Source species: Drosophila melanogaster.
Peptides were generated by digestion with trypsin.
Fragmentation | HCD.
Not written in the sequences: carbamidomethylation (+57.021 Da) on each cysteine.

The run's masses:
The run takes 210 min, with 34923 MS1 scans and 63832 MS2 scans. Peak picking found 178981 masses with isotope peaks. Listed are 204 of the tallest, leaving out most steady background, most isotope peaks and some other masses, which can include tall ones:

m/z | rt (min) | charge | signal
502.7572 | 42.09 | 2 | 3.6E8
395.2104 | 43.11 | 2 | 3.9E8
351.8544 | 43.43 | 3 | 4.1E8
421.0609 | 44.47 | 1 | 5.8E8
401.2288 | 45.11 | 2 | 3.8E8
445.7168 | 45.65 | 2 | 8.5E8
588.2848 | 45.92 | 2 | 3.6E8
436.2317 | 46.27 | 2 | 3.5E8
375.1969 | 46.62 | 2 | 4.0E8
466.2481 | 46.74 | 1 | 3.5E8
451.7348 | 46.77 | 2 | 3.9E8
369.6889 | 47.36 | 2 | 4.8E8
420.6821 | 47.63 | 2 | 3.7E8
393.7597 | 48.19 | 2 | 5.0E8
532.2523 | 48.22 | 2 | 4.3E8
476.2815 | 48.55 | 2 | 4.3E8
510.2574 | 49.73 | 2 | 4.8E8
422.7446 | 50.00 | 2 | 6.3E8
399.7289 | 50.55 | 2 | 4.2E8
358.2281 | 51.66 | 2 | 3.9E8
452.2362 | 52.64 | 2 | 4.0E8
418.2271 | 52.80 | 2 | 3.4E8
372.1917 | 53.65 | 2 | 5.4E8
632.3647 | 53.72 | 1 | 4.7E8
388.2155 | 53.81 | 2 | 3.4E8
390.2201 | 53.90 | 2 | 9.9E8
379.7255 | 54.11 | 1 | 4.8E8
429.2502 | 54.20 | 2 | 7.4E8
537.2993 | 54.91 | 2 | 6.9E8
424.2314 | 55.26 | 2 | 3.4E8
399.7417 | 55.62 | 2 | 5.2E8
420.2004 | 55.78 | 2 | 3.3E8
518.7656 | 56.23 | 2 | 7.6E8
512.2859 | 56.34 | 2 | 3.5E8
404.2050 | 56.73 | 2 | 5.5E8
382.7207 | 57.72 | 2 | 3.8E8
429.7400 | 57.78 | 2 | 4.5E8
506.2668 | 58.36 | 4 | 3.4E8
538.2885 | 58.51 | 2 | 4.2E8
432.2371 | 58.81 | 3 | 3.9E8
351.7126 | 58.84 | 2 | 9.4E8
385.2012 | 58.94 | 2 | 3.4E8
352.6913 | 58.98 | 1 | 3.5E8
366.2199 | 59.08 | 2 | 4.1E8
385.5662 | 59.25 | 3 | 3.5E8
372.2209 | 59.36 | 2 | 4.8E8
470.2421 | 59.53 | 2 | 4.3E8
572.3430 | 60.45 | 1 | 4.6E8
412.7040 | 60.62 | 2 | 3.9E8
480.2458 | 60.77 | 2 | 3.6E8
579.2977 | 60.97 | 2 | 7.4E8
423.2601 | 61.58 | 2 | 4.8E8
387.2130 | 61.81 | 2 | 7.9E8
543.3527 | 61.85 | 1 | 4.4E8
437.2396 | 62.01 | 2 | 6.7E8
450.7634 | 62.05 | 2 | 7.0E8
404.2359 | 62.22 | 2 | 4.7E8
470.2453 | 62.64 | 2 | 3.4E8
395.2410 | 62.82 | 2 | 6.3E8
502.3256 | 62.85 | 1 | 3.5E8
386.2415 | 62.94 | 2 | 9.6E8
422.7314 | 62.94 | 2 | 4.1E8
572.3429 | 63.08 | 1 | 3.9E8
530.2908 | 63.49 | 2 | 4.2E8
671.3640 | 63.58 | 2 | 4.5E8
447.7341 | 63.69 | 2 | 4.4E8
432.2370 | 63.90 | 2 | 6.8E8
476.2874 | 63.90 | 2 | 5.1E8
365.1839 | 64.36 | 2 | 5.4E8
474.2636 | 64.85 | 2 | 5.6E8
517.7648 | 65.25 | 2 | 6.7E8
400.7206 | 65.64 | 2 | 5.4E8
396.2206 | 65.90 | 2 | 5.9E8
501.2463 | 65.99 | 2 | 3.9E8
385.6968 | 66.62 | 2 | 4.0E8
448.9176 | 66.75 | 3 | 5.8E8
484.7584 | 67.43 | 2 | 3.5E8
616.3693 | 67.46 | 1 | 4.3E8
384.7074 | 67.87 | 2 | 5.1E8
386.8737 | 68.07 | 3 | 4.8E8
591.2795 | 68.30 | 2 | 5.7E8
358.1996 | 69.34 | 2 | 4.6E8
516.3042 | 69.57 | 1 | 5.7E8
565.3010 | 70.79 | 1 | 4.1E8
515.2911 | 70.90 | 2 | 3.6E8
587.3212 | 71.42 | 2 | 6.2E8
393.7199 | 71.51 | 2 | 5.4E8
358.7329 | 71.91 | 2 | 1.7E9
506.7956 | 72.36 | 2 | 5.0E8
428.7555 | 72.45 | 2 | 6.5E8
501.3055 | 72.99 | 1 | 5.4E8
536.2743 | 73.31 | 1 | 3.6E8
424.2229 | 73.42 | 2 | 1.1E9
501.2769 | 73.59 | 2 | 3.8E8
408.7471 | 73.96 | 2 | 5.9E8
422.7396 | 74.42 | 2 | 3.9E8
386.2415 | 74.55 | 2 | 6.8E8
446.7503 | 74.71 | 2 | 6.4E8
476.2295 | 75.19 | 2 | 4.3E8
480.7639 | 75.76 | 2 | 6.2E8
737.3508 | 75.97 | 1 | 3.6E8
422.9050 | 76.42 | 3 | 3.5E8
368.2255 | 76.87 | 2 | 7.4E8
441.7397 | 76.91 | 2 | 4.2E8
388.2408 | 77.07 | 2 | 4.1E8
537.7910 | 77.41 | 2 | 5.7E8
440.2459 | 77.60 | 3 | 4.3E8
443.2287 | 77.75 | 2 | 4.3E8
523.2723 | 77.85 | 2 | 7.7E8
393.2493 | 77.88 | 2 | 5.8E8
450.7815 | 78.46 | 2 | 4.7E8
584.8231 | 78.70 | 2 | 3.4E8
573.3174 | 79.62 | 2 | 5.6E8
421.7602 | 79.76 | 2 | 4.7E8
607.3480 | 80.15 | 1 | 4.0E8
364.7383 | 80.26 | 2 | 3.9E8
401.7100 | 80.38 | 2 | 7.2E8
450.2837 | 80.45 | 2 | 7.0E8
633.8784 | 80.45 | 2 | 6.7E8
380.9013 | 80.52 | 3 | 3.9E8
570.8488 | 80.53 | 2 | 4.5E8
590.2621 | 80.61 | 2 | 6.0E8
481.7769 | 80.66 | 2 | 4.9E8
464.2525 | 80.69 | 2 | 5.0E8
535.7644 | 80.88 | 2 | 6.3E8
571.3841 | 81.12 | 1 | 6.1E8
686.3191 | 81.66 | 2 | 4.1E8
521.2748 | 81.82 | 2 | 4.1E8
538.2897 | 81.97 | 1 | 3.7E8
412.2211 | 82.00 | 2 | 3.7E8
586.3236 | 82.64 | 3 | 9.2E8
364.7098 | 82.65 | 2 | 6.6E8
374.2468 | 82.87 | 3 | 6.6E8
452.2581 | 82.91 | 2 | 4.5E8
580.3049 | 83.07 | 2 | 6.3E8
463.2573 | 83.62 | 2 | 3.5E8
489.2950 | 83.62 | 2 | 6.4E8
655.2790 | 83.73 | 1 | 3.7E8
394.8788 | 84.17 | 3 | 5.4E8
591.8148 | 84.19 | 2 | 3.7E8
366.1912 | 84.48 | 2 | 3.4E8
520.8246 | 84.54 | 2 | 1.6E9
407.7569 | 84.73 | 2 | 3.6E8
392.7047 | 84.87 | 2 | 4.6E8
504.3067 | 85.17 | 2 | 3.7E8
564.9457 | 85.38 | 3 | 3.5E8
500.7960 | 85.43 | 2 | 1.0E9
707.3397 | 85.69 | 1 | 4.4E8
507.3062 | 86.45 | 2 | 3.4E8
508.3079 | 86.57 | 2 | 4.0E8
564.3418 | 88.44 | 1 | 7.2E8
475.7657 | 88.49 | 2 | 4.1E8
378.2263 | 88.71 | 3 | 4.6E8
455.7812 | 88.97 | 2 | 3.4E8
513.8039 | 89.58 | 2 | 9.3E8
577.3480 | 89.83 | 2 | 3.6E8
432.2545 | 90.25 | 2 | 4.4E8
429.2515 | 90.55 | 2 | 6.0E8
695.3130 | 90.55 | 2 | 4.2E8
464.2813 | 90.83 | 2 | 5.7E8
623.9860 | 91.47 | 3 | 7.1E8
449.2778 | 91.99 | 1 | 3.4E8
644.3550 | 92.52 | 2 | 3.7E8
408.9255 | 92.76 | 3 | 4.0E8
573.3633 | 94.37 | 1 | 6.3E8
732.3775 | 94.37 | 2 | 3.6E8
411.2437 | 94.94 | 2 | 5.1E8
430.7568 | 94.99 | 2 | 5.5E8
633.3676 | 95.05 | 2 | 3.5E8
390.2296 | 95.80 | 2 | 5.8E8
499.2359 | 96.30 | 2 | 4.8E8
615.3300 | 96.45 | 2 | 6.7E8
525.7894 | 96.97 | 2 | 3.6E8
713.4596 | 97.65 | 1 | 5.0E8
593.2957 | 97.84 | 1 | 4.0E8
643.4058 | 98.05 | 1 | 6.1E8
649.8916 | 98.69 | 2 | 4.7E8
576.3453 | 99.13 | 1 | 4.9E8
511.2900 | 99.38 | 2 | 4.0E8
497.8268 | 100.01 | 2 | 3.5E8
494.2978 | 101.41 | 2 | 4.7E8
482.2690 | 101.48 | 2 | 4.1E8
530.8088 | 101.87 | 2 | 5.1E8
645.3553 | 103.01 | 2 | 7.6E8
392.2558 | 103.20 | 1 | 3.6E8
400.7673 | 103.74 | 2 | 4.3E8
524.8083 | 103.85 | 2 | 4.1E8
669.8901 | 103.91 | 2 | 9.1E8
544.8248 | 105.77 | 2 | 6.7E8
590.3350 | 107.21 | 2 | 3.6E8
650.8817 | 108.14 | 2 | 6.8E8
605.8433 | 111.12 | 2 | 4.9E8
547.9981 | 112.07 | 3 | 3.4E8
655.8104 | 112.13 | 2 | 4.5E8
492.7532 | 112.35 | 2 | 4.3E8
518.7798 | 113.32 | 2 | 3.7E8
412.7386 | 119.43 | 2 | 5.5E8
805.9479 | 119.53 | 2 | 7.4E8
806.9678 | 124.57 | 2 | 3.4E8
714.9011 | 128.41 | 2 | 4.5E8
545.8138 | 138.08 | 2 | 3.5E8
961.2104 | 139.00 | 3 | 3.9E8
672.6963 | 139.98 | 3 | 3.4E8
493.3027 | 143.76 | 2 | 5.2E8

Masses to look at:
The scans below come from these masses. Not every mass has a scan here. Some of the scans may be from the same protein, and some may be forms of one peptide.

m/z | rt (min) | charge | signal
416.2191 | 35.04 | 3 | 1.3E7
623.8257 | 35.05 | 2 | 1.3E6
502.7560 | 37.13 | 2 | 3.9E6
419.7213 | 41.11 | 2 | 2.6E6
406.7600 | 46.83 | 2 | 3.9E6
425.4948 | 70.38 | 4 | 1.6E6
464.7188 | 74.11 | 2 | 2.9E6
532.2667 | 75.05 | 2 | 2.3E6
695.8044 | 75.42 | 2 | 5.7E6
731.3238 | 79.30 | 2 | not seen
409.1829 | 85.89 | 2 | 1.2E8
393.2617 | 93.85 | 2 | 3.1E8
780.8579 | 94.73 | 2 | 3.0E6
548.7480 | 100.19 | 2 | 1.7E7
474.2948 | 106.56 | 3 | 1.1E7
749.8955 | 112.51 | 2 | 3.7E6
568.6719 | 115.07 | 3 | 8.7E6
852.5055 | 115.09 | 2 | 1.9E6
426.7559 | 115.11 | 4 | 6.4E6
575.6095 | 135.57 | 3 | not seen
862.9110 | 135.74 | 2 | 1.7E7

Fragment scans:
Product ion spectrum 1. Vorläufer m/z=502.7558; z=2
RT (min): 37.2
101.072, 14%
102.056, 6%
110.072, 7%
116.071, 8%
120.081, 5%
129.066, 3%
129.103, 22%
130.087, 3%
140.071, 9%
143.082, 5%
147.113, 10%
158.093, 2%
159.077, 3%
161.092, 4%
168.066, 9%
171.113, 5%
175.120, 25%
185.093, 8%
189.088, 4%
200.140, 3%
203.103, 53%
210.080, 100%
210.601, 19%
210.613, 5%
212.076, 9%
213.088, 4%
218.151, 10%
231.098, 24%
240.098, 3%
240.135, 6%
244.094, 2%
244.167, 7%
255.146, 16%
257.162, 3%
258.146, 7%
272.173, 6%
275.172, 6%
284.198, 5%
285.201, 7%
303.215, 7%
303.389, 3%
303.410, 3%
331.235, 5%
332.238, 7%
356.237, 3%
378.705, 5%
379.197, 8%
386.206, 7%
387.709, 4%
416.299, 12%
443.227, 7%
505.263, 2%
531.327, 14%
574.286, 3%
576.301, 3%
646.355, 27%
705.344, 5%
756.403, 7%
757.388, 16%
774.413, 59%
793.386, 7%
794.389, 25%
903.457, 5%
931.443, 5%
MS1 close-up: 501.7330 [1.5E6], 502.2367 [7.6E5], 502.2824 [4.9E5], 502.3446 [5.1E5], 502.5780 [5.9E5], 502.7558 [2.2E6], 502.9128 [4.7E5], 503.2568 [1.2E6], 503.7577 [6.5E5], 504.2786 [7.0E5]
Peak labels: Q immonium 101.072; E immonium 102.056; y1-NH3 158.093; y1 175.120; a2 203.103; b2-H2O 213.088; b2 231.098; QD internal 244.094; y4-H2O++ 257.162; y2 303.215; y6-H2O++ 378.705; y6-NH3++ 379.197; y6++ 387.709; y3 416.299; y7-H2O++ 443.227; y4 531.327; y5 646.355; y6-H2O 756.403; y6-NH3 757.388; y6 774.413; y7 903.457
Plausible peptides:
  TEQDDIKR (prob. 0.99)

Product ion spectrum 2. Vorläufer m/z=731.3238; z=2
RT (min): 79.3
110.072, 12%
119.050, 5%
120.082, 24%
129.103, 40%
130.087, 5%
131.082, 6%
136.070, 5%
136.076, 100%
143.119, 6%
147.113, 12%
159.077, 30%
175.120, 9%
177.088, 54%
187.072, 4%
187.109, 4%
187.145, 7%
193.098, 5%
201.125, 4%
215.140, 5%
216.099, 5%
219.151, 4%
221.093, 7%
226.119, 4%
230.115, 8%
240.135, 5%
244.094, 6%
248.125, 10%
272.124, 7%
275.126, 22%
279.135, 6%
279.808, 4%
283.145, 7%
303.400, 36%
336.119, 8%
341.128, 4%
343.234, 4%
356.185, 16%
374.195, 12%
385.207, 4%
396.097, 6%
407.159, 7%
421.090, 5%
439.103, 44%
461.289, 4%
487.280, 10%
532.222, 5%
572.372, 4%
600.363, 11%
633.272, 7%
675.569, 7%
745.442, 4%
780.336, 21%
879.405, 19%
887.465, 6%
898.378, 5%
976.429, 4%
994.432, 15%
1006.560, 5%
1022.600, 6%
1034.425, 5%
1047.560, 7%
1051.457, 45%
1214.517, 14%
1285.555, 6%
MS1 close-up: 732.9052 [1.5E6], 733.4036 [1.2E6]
Peak labels: F immonium 120.082; Y immonium 136.076; y2-H2O 159.077; y2 177.088; GY-CO internal 193.098; GY internal 221.093; y3-H2O 230.115; b2-NH3 240.135; y3 248.125; VDG internal 272.124; DGY internal 336.119; DGYA internal 407.159; b4 532.222; b5 633.272; b6 780.336; b7 879.405; b8-H2O 976.429; b8 994.432; b9-NH3 1034.425; b9 1051.457; b10 1214.517; b11 1285.555
Plausible peptides:
  KQCDTFVDGYASA (prob. 0.99)

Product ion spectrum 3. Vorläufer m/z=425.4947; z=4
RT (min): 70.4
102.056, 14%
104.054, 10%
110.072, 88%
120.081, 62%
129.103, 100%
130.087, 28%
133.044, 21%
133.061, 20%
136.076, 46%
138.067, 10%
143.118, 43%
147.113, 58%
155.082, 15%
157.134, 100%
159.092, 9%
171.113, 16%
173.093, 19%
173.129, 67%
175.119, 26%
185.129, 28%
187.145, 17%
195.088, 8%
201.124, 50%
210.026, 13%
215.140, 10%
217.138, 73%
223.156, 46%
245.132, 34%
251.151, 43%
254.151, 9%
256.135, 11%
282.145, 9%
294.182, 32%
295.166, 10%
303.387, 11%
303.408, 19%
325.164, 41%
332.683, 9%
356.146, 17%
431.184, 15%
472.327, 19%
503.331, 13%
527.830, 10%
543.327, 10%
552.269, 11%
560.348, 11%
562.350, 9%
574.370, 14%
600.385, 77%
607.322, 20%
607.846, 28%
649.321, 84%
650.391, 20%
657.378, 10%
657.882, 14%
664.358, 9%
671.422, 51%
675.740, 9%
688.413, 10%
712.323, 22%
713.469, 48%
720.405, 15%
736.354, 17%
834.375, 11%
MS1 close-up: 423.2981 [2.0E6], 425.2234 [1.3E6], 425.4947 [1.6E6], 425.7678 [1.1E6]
Peak labels: E immonium 102.056; y1-H2O 129.103; y1-NH3 130.087; C(cam) immonium 133.044; y1 147.113; a2 157.134; b2 185.129; y4 503.331; y9++ 527.830; y5 574.370; y10++ 607.846; y11++ 657.378; y11++ M+1 657.882; y6 671.422
Plausible peptides:
  AIEAVCNRLPATVRK picked at isotope +1 (prob. 0.99)

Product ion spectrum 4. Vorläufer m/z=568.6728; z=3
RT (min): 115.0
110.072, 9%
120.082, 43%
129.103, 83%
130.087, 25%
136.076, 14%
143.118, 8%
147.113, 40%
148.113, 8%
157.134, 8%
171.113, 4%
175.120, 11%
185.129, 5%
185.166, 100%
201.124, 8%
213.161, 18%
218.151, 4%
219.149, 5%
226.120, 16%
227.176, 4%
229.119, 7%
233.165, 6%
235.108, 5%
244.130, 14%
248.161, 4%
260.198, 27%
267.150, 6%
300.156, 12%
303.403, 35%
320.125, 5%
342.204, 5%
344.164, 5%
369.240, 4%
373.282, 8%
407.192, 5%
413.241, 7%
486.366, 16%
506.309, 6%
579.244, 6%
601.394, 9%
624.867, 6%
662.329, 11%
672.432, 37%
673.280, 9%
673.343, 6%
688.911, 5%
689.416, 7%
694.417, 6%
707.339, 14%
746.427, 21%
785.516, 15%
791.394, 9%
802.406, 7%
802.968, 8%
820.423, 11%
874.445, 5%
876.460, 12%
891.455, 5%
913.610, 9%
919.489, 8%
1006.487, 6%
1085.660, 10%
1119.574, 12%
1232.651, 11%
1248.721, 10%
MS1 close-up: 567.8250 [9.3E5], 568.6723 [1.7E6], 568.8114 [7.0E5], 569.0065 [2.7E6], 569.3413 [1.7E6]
Peak labels: y1-H2O 129.103; y1-NH3 130.087; Y immonium 136.076; y1 147.113; IA-CO internal 157.134; IA internal 185.129; a2 185.166; ID-CO internal 201.124; b2 213.161; LL internal 227.176; ID internal 229.119; DK internal 244.130; y2 260.198; IAD internal 300.156; DLL internal 342.204; y3 373.282; DKY internal 407.192; IADL internal 413.241; y4 486.366; y9-NH3++ 506.309; y5 601.394; y11++ 624.867; y6 672.432; y12++ 688.911; y12++ M+1 689.416; y13++ 746.427; y7 785.516; b7 791.394; y14++ 802.968; y8 913.610; b8 919.489; y10 1085.660; y11 1248.721
Plausible peptides:
  VIDKYGDKIADLLLK (prob. 0.99)

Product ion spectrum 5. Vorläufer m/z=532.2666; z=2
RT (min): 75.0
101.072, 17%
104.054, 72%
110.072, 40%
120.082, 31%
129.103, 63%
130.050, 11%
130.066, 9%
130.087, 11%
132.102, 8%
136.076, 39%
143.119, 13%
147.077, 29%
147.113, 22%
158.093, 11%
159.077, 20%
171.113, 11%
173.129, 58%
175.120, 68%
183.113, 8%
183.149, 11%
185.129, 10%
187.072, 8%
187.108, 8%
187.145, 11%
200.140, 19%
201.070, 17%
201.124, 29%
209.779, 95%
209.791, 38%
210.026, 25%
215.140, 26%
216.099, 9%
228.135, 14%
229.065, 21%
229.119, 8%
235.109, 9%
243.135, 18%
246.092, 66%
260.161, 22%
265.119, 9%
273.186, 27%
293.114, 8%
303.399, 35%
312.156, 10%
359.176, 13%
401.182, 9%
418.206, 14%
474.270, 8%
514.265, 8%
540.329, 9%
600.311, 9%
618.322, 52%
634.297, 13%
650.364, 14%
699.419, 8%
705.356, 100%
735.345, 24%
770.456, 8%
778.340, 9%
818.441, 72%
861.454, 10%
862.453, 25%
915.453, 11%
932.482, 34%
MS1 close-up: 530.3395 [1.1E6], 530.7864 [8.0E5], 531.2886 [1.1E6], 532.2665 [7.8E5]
Peak labels: Q immonium 101.072; M immonium 104.054; y1-NH3 158.093; y1 175.120; b2-NH3 229.065; b2 246.092; b3 359.176; y3-NH3 401.182; y3 418.206; y4-NH3 514.265; y5-H2O 600.311; y5 618.322; y6 705.356; y7 818.441; y8-NH3 915.453; y8 932.482
Plausible peptides:
  MNLSSIQDR (prob. 0.99)

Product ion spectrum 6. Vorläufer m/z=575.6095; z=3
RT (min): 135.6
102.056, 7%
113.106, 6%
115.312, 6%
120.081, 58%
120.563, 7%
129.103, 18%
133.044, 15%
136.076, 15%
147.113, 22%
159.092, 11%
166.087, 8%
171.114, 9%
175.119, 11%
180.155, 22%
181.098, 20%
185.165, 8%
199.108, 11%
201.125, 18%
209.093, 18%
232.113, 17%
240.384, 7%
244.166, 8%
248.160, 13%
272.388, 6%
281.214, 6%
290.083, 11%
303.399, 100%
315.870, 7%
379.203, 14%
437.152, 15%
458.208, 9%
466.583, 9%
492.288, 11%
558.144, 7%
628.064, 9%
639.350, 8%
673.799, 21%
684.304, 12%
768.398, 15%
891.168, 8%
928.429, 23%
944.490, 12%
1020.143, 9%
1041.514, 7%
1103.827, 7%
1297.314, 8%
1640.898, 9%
Peak labels: a1 102.056; F immonium 120.081; y1-H2O 129.103; C(cam) immonium 133.044; y1 147.113; y3-H2O++ 181.098; a2 199.108; b2-H2O 209.093; y2 248.160; y3 379.203; CEF internal 437.152; PTCV internal 458.208; y4 492.288; y5 639.350; b6 684.304; y6 768.398; y7 928.429; y8 1041.514
Plausible peptides:
  EPPTCVLCEFIMTK (prob. 0.99)

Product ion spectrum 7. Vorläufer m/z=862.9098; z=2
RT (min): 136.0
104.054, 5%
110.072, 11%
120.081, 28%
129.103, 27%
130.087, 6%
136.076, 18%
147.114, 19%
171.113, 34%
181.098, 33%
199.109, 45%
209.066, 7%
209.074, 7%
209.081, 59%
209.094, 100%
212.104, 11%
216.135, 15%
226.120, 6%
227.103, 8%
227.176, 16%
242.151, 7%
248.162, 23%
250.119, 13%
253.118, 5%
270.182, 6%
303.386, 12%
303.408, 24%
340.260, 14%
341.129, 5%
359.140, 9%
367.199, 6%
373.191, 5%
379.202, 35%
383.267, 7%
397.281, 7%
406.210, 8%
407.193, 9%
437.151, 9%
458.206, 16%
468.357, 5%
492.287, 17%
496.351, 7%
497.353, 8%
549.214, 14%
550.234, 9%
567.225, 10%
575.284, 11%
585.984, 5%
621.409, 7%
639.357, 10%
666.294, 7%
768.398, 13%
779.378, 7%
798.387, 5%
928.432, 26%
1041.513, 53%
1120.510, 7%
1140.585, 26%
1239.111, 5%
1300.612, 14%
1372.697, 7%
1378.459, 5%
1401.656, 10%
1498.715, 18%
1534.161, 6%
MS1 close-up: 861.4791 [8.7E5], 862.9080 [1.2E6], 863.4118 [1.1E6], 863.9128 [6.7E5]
The same neutral mass as scan 6, at another charge and at about the same time. Shared peaks include scan 6's y1, y2, y3, y4, y5, y6, y7 and y8.
Peak labels: M immonium 104.054; F immonium 120.081; y1-H2O 129.103; y1-NH3 130.087; y1 147.114; a2 199.109; b2-H2O 209.094; b2 227.103; y2 248.162; PTC-H2O internal 341.129; PTC internal 359.140; CVL internal 373.191; y3 379.202; b4-H2O 407.193; CEF internal 437.151; PTCV internal 458.206; y4 492.287; LCEF internal 550.234; b5-H2O 567.225; y5 639.357; b6-H2O 666.294; y6 768.398; b7-H2O 779.378; y13++ 798.387; y7 928.432; y8 1041.513; y9 1140.585; y10 1300.612; y11 1401.656; y12 1498.715
Plausible peptides:
  EPPTCVLCEFIMTK (prob. 0.99)

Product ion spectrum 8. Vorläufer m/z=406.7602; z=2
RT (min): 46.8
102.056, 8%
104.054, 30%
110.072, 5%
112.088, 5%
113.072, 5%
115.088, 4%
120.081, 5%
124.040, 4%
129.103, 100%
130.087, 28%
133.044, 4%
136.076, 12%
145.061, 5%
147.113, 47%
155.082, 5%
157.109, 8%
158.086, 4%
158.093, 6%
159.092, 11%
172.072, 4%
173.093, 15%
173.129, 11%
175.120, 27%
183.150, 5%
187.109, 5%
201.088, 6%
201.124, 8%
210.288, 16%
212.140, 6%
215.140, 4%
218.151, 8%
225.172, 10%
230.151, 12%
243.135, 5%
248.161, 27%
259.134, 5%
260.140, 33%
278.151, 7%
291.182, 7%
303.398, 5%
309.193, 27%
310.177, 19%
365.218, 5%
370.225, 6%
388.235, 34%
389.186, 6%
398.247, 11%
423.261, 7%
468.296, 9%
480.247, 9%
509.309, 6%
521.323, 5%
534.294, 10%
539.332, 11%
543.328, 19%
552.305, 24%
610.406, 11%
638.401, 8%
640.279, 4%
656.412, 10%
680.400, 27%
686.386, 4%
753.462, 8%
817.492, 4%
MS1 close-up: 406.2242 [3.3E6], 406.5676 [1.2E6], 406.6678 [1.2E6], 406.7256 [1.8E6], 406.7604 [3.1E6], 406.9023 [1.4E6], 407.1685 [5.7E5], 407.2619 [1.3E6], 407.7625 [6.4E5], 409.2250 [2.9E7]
Peak labels: R-NH3 immonium 112.088; y1-H2O 157.109; y1-NH3 158.093; y1 175.120; precursor-NH3++ 398.247; b4 468.296; b5-H2O 521.323; b5 539.332; a6 610.406; b6 638.401; y6 656.412
Plausible peptides:
  RTPLAVR (prob. 0.30)
  RLPATVR (prob. 0.30)

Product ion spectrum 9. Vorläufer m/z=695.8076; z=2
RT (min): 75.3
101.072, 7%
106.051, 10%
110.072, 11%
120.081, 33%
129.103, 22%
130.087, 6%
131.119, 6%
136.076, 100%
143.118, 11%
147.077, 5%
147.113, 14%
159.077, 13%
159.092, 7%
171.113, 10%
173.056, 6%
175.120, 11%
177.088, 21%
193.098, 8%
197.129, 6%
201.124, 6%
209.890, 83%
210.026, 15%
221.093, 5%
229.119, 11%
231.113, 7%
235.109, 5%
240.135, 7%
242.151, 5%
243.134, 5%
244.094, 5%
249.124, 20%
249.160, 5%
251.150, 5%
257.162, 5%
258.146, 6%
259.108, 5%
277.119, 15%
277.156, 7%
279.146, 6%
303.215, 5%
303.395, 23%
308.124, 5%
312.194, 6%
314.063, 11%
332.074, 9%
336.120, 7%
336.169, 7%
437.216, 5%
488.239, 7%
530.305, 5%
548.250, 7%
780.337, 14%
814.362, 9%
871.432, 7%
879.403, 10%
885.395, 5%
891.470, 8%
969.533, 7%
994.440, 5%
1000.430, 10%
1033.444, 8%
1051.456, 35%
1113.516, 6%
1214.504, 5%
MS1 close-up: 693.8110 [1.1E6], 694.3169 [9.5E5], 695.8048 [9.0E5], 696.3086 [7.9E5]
Relative to scan 2, this peptide measures about 71.03 Da lighter. Recurring here: scan 2's b6, b7, b8 and b9. Moved by the same mass: that scan's y2 to 106.051 (y1 here), y3 to 177.088 (y2 here).
Peak labels: Q immonium 101.072; y1 106.051; F immonium 120.081; Y immonium 136.076; y2-H2O 159.077; y2 177.088; b2-NH3 240.135; b2 257.162; DGY internal 336.120; b6 780.337; b7 879.403; b8 994.440; b9-H2O 1033.444; b9 1051.456
Plausible peptides:
  KQCDTFVDGYAS (prob. 0.99)

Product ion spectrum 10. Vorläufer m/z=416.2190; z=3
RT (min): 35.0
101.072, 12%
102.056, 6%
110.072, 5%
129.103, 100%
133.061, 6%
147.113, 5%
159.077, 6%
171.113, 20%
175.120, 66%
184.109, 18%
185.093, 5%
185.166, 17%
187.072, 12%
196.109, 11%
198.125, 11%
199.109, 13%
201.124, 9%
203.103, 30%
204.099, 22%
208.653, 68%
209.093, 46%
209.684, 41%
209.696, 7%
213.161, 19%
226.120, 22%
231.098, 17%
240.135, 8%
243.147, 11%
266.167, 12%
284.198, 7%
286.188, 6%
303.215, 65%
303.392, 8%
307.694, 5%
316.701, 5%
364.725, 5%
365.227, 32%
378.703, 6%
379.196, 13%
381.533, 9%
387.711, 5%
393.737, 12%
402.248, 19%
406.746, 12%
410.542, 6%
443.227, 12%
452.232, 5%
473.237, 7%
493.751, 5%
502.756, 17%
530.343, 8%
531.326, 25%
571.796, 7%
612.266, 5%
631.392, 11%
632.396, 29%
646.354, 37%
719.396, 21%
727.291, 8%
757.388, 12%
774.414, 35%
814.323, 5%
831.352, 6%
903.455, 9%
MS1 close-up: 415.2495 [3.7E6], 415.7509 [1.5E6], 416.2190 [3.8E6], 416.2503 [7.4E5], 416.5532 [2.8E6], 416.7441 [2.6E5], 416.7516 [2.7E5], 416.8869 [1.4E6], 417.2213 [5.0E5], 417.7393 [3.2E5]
Relative to scan 1, the neutral mass is about 242.14 Da heavier. The peaks in common include that scan's y1, y2, y4, y5, y6, y6++ and y7. Moved by the same mass: scan 1's b2 to 473.237 (b4 here).
Peak labels: Q immonium 101.072; E immonium 102.056; y1 175.120; TE-CO internal 203.103; y3++ 208.653; b2-NH3 226.120; TE internal 231.098; b2 243.147; y4++ 266.167; y2-NH3 286.188; y2 303.215; y6-H2O++ 378.703; y6-NH3++ 379.196; y6++ 387.711; precursor-NH3+++ 410.542; y7-H2O++ 443.227; y7++ 452.232; b4 473.237; y8-H2O++ 493.751; y8++ 502.756; y4 531.326; y5 646.354; y6-NH3 757.388; y6 774.414; b7-NH3 814.323; b7 831.352; y7 903.455
Plausible peptides:
  NKTEQDDIKR (prob. 0.99)

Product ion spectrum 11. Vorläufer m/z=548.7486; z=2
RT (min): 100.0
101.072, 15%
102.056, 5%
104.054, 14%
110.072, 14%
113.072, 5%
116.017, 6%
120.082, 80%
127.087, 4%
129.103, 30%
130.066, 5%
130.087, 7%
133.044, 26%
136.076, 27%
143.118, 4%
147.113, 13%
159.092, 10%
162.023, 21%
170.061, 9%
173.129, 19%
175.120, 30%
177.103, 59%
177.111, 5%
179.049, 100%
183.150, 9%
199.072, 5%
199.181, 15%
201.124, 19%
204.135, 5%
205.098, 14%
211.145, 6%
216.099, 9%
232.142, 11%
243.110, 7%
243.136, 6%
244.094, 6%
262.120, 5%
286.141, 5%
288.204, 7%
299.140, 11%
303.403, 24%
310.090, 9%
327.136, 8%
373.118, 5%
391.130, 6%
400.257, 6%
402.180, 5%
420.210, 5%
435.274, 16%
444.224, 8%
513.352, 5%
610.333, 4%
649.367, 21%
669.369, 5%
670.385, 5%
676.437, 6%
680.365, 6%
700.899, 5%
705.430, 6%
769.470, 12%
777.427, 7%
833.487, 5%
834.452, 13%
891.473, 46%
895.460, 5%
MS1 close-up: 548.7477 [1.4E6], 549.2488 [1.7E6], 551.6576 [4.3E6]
Peak labels: E immonium 102.056; M immonium 104.054; C(cam) immonium 133.044; y1 179.049; a2 199.181; y2 310.090
Plausible peptides:
  LICTELGMC (prob. 0.40)

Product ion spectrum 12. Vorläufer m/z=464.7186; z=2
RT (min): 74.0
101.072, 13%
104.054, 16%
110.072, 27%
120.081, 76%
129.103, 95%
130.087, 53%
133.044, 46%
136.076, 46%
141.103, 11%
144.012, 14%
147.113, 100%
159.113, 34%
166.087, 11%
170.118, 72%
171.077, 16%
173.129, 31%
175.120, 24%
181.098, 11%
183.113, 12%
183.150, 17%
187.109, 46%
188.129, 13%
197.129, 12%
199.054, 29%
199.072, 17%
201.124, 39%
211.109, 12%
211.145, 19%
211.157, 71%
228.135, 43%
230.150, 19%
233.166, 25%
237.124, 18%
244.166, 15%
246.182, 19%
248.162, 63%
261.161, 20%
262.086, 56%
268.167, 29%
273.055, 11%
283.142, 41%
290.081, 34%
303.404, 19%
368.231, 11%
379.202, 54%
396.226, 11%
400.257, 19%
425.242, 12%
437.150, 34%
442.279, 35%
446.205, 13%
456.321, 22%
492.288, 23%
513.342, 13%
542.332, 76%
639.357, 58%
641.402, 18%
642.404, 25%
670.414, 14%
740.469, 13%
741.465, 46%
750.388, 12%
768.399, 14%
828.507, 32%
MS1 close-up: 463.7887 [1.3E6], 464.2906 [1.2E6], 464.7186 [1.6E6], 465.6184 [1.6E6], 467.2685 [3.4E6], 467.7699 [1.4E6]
Relative to scan 7, the neutral mass is about 796.38 Da lighter. The peaks in common include scan 7's y1, y2, y3, y4, y5 and y6.
Peak labels: M immonium 104.054; F immonium 120.081; y1-H2O 129.103; y1-NH3 130.087; a1 133.044; y1 147.113; y2-H2O 230.150; y2 248.162; a2 262.086; b2 290.081; y3 379.202; b3 437.150; y4 492.288; y5 639.357; y6-H2O 750.388; y6 768.399
Plausible peptides:
  CEFIMTK (prob. 0.99)

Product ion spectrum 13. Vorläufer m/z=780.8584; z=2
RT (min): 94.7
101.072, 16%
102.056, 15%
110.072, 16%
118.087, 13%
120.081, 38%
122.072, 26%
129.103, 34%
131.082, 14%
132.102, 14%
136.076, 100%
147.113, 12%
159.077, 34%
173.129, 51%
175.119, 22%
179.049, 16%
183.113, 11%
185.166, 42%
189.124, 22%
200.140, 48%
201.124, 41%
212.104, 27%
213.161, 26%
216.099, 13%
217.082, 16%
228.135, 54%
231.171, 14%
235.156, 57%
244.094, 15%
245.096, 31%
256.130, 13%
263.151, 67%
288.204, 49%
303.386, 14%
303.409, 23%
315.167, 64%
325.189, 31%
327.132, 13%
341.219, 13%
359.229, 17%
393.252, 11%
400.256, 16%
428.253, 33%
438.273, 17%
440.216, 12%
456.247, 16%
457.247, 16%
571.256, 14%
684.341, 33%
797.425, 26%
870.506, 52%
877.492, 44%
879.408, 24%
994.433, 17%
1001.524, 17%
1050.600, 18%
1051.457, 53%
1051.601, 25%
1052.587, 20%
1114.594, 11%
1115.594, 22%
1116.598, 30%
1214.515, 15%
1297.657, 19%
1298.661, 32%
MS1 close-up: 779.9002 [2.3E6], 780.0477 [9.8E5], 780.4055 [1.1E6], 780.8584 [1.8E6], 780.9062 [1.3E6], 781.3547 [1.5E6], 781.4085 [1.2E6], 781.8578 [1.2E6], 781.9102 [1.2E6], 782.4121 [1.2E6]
Relative to scan 2, this peptide measures about 99.07 Da heavier. Recurring here: that scan's b7, b8, b9 and b10.
Peak labels: Q immonium 101.072; y1 118.087; F immonium 120.081; Y immonium 136.076; y2 189.124; b7 879.408; b8 994.433; b9 1051.457; b10 1214.515
Plausible peptides:
  KQCDTFVDGYASAV (prob. 0.85)

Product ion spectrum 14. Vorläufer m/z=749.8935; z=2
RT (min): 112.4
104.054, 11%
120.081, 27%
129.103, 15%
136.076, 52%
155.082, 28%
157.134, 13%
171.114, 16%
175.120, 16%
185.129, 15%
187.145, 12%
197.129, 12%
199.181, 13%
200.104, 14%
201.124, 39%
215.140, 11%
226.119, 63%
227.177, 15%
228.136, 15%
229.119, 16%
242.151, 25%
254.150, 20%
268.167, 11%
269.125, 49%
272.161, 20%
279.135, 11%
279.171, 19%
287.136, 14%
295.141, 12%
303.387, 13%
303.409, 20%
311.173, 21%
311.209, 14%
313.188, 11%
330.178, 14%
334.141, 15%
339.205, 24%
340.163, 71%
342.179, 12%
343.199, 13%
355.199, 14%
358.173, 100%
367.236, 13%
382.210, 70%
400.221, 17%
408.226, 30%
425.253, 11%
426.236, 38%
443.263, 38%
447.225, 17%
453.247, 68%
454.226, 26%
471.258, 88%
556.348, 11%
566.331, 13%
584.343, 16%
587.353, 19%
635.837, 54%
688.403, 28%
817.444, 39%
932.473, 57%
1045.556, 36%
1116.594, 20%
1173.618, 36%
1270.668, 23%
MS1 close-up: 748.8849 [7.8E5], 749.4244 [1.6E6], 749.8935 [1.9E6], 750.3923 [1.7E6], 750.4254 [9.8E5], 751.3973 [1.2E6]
Peak labels: y1 175.120; a2 201.124; PGA internal 226.119; b2 229.119; GAL internal 242.151; TGL-H2O internal 254.150; LPG internal 268.167; TGL internal 272.161; y2-NH3 287.136; LPGA internal 339.205; y3-NH3 400.221; a5 426.236; b5 454.226; y5 587.353; y12++ 635.837; y6 688.403; y7 817.444; y8 932.473; y9 1045.556; y10 1116.594; y11 1173.618; y12 1270.668
Plausible peptides:
  DLPGALDETGLIER (prob. 0.99)

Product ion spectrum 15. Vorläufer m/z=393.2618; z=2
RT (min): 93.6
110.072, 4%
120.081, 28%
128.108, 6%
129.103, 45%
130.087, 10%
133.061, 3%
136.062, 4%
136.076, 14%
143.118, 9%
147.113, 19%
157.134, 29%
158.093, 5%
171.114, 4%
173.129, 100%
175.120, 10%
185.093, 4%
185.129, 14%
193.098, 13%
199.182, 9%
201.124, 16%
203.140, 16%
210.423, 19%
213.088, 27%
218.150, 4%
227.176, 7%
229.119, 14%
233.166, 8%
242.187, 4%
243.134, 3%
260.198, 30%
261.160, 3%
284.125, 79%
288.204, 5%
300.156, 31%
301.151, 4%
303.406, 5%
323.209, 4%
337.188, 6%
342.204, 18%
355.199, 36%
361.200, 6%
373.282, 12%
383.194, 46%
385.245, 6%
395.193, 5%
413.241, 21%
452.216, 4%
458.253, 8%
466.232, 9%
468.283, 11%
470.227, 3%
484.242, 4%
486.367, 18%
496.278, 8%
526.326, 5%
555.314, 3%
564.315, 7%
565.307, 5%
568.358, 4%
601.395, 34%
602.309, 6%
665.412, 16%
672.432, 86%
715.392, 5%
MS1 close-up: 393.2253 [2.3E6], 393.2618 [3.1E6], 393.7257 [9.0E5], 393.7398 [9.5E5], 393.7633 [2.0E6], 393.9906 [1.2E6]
Compared with scan 4, this peptide measures about 918.49 Da lighter. The peaks in common include scan 4's y1, y2, y3, y4, y5 and y6.
Peak labels: y1-H2O 129.103; y1-NH3 130.087; y1 147.113; a2 157.134; b2 185.129; y2-H2O 242.187; y2 260.198; b3 300.156; DLL internal 342.204; y3 373.282; a4 385.245; b4 413.241; y4 486.367; b5 526.326; y5 601.395; y6 672.432
Plausible peptides:
  IADLLLK (prob. 0.75)
  IADILLK (prob. 0.20)

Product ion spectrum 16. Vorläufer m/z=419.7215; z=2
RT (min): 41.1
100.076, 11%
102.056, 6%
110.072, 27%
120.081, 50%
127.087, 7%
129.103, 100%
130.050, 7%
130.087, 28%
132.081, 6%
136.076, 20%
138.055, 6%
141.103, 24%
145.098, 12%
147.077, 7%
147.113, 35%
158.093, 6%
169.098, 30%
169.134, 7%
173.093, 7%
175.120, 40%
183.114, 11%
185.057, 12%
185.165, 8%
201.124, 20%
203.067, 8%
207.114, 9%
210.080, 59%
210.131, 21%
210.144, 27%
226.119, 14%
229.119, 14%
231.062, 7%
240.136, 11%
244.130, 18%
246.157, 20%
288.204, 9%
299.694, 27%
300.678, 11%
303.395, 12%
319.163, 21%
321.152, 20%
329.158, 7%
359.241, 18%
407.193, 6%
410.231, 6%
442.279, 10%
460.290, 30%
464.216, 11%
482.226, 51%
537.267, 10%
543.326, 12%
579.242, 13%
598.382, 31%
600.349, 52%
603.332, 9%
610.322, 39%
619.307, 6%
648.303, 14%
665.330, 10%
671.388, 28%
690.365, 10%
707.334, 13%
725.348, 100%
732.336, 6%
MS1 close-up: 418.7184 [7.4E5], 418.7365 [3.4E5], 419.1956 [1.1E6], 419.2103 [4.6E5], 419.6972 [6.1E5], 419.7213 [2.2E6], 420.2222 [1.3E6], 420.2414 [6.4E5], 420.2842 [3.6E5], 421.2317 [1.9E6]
Peak labels: y1-H2O 129.103; y1-NH3 130.087; Y immonium 136.076; y1 147.113; a2 201.124; b2 229.119; y2-H2O 244.130; y3 319.163; DKY internal 407.193; y4-H2O 464.216; y4 482.226; y5 610.322; y6-H2O 707.334; y6 725.348
Plausible peptides:
  IDKYGDK (prob. 0.99)

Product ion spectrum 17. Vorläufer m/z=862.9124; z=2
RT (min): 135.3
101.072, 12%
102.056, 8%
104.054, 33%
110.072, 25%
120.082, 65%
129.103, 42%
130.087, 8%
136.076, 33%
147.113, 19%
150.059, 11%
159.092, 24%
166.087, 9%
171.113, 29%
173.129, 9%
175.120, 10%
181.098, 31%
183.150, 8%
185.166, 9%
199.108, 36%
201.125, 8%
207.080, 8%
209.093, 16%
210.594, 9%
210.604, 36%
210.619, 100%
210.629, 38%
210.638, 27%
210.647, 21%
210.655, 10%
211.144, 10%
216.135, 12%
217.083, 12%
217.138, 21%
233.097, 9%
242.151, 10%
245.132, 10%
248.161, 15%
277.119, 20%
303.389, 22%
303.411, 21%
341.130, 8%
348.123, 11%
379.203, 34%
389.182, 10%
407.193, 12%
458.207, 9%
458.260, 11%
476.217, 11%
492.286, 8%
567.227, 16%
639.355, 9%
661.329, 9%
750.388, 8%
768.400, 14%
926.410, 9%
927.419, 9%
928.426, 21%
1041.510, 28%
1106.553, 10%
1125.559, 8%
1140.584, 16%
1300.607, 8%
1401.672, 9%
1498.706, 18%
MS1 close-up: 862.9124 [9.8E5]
The same neutral mass as scan 6, in a different charge state and at about the same time. Recurring here: that scan's y1, y2, y3, y4, y5, y6, y7 and y8.
Peak labels: a1 102.056; M immonium 104.054; F immonium 120.082; y1-H2O 129.103; y1-NH3 130.087; y1 147.113; a2 199.108; b2-H2O 209.093; y2 248.161; y3 379.203; b4-H2O 407.193; PTCV internal 458.207; y4 492.286; b5-H2O 567.227; y5 639.355; y6-H2O 750.388; y6 768.400; y7 928.426; y8 1041.510; y9 1140.584; y10 1300.607; y11 1401.672; y12 1498.706
Plausible peptides:
  EPPTCVLCEFIMTK (prob. 0.99)

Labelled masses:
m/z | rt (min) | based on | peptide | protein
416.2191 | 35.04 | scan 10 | NKTEQDDIKR | Sap-r
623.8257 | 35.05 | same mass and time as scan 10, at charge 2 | NKTEQDDIKR | Sap-r
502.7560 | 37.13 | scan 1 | TEQDDIKR | Sap-r
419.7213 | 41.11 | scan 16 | IDKYGDK | Sap-r
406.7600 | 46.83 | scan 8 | RTPLAVR (only a guess) | Cat, if the peptide is right
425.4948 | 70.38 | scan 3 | AIEAVCNRLPATVRK picked at isotope +1 | Sap-r
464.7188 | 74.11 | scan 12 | CEFIMTK | Sap-r
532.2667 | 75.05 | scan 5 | MNLSSIQDR | Arl8
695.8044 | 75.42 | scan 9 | KQCDTFVDGYAS | Sap-r
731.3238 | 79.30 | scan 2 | KQCDTFVDGYASA | Sap-r
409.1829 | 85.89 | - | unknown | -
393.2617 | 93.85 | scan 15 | IADLLLK (I or L uncertain) | Sap-r (or a close relative)
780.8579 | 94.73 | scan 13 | KQCDTFVDGYASAV | Sap-r
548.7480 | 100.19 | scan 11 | LICTELGMC (only a guess) | Sap-r, if the peptide is right
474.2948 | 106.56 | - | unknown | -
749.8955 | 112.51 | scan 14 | DLPGALDETGLIER | Arl8
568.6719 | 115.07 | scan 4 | VIDKYGDKIADLLLK | Sap-r
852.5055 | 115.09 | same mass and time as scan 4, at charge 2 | VIDKYGDKIADLLLK | Sap-r
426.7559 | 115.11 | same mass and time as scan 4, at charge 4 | VIDKYGDKIADLLLK | Sap-r
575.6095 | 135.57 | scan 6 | EPPTCVLCEFIMTK | Sap-r
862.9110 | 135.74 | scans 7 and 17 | EPPTCVLCEFIMTK | Sap-r

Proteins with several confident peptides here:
- Scans 1, 2, 3, 4, 6, 7, 9, 10, 12, 13, 15, 16 and 17: 11 peptides of BcDNA.GH08312 (Sap-r, Q9Y125). These scans cover residues 711-725, 773-786 and 793-830 of its 953 residues. 1 of the peptides could also come from a close relative. Scan 11 may belong here too.
- Scans 5 and 14: 2 peptides of ADP-ribosylation factor-like protein 8 (Arl8, Q9VHV5). These scans cover residues 133-155 of its 186 residues.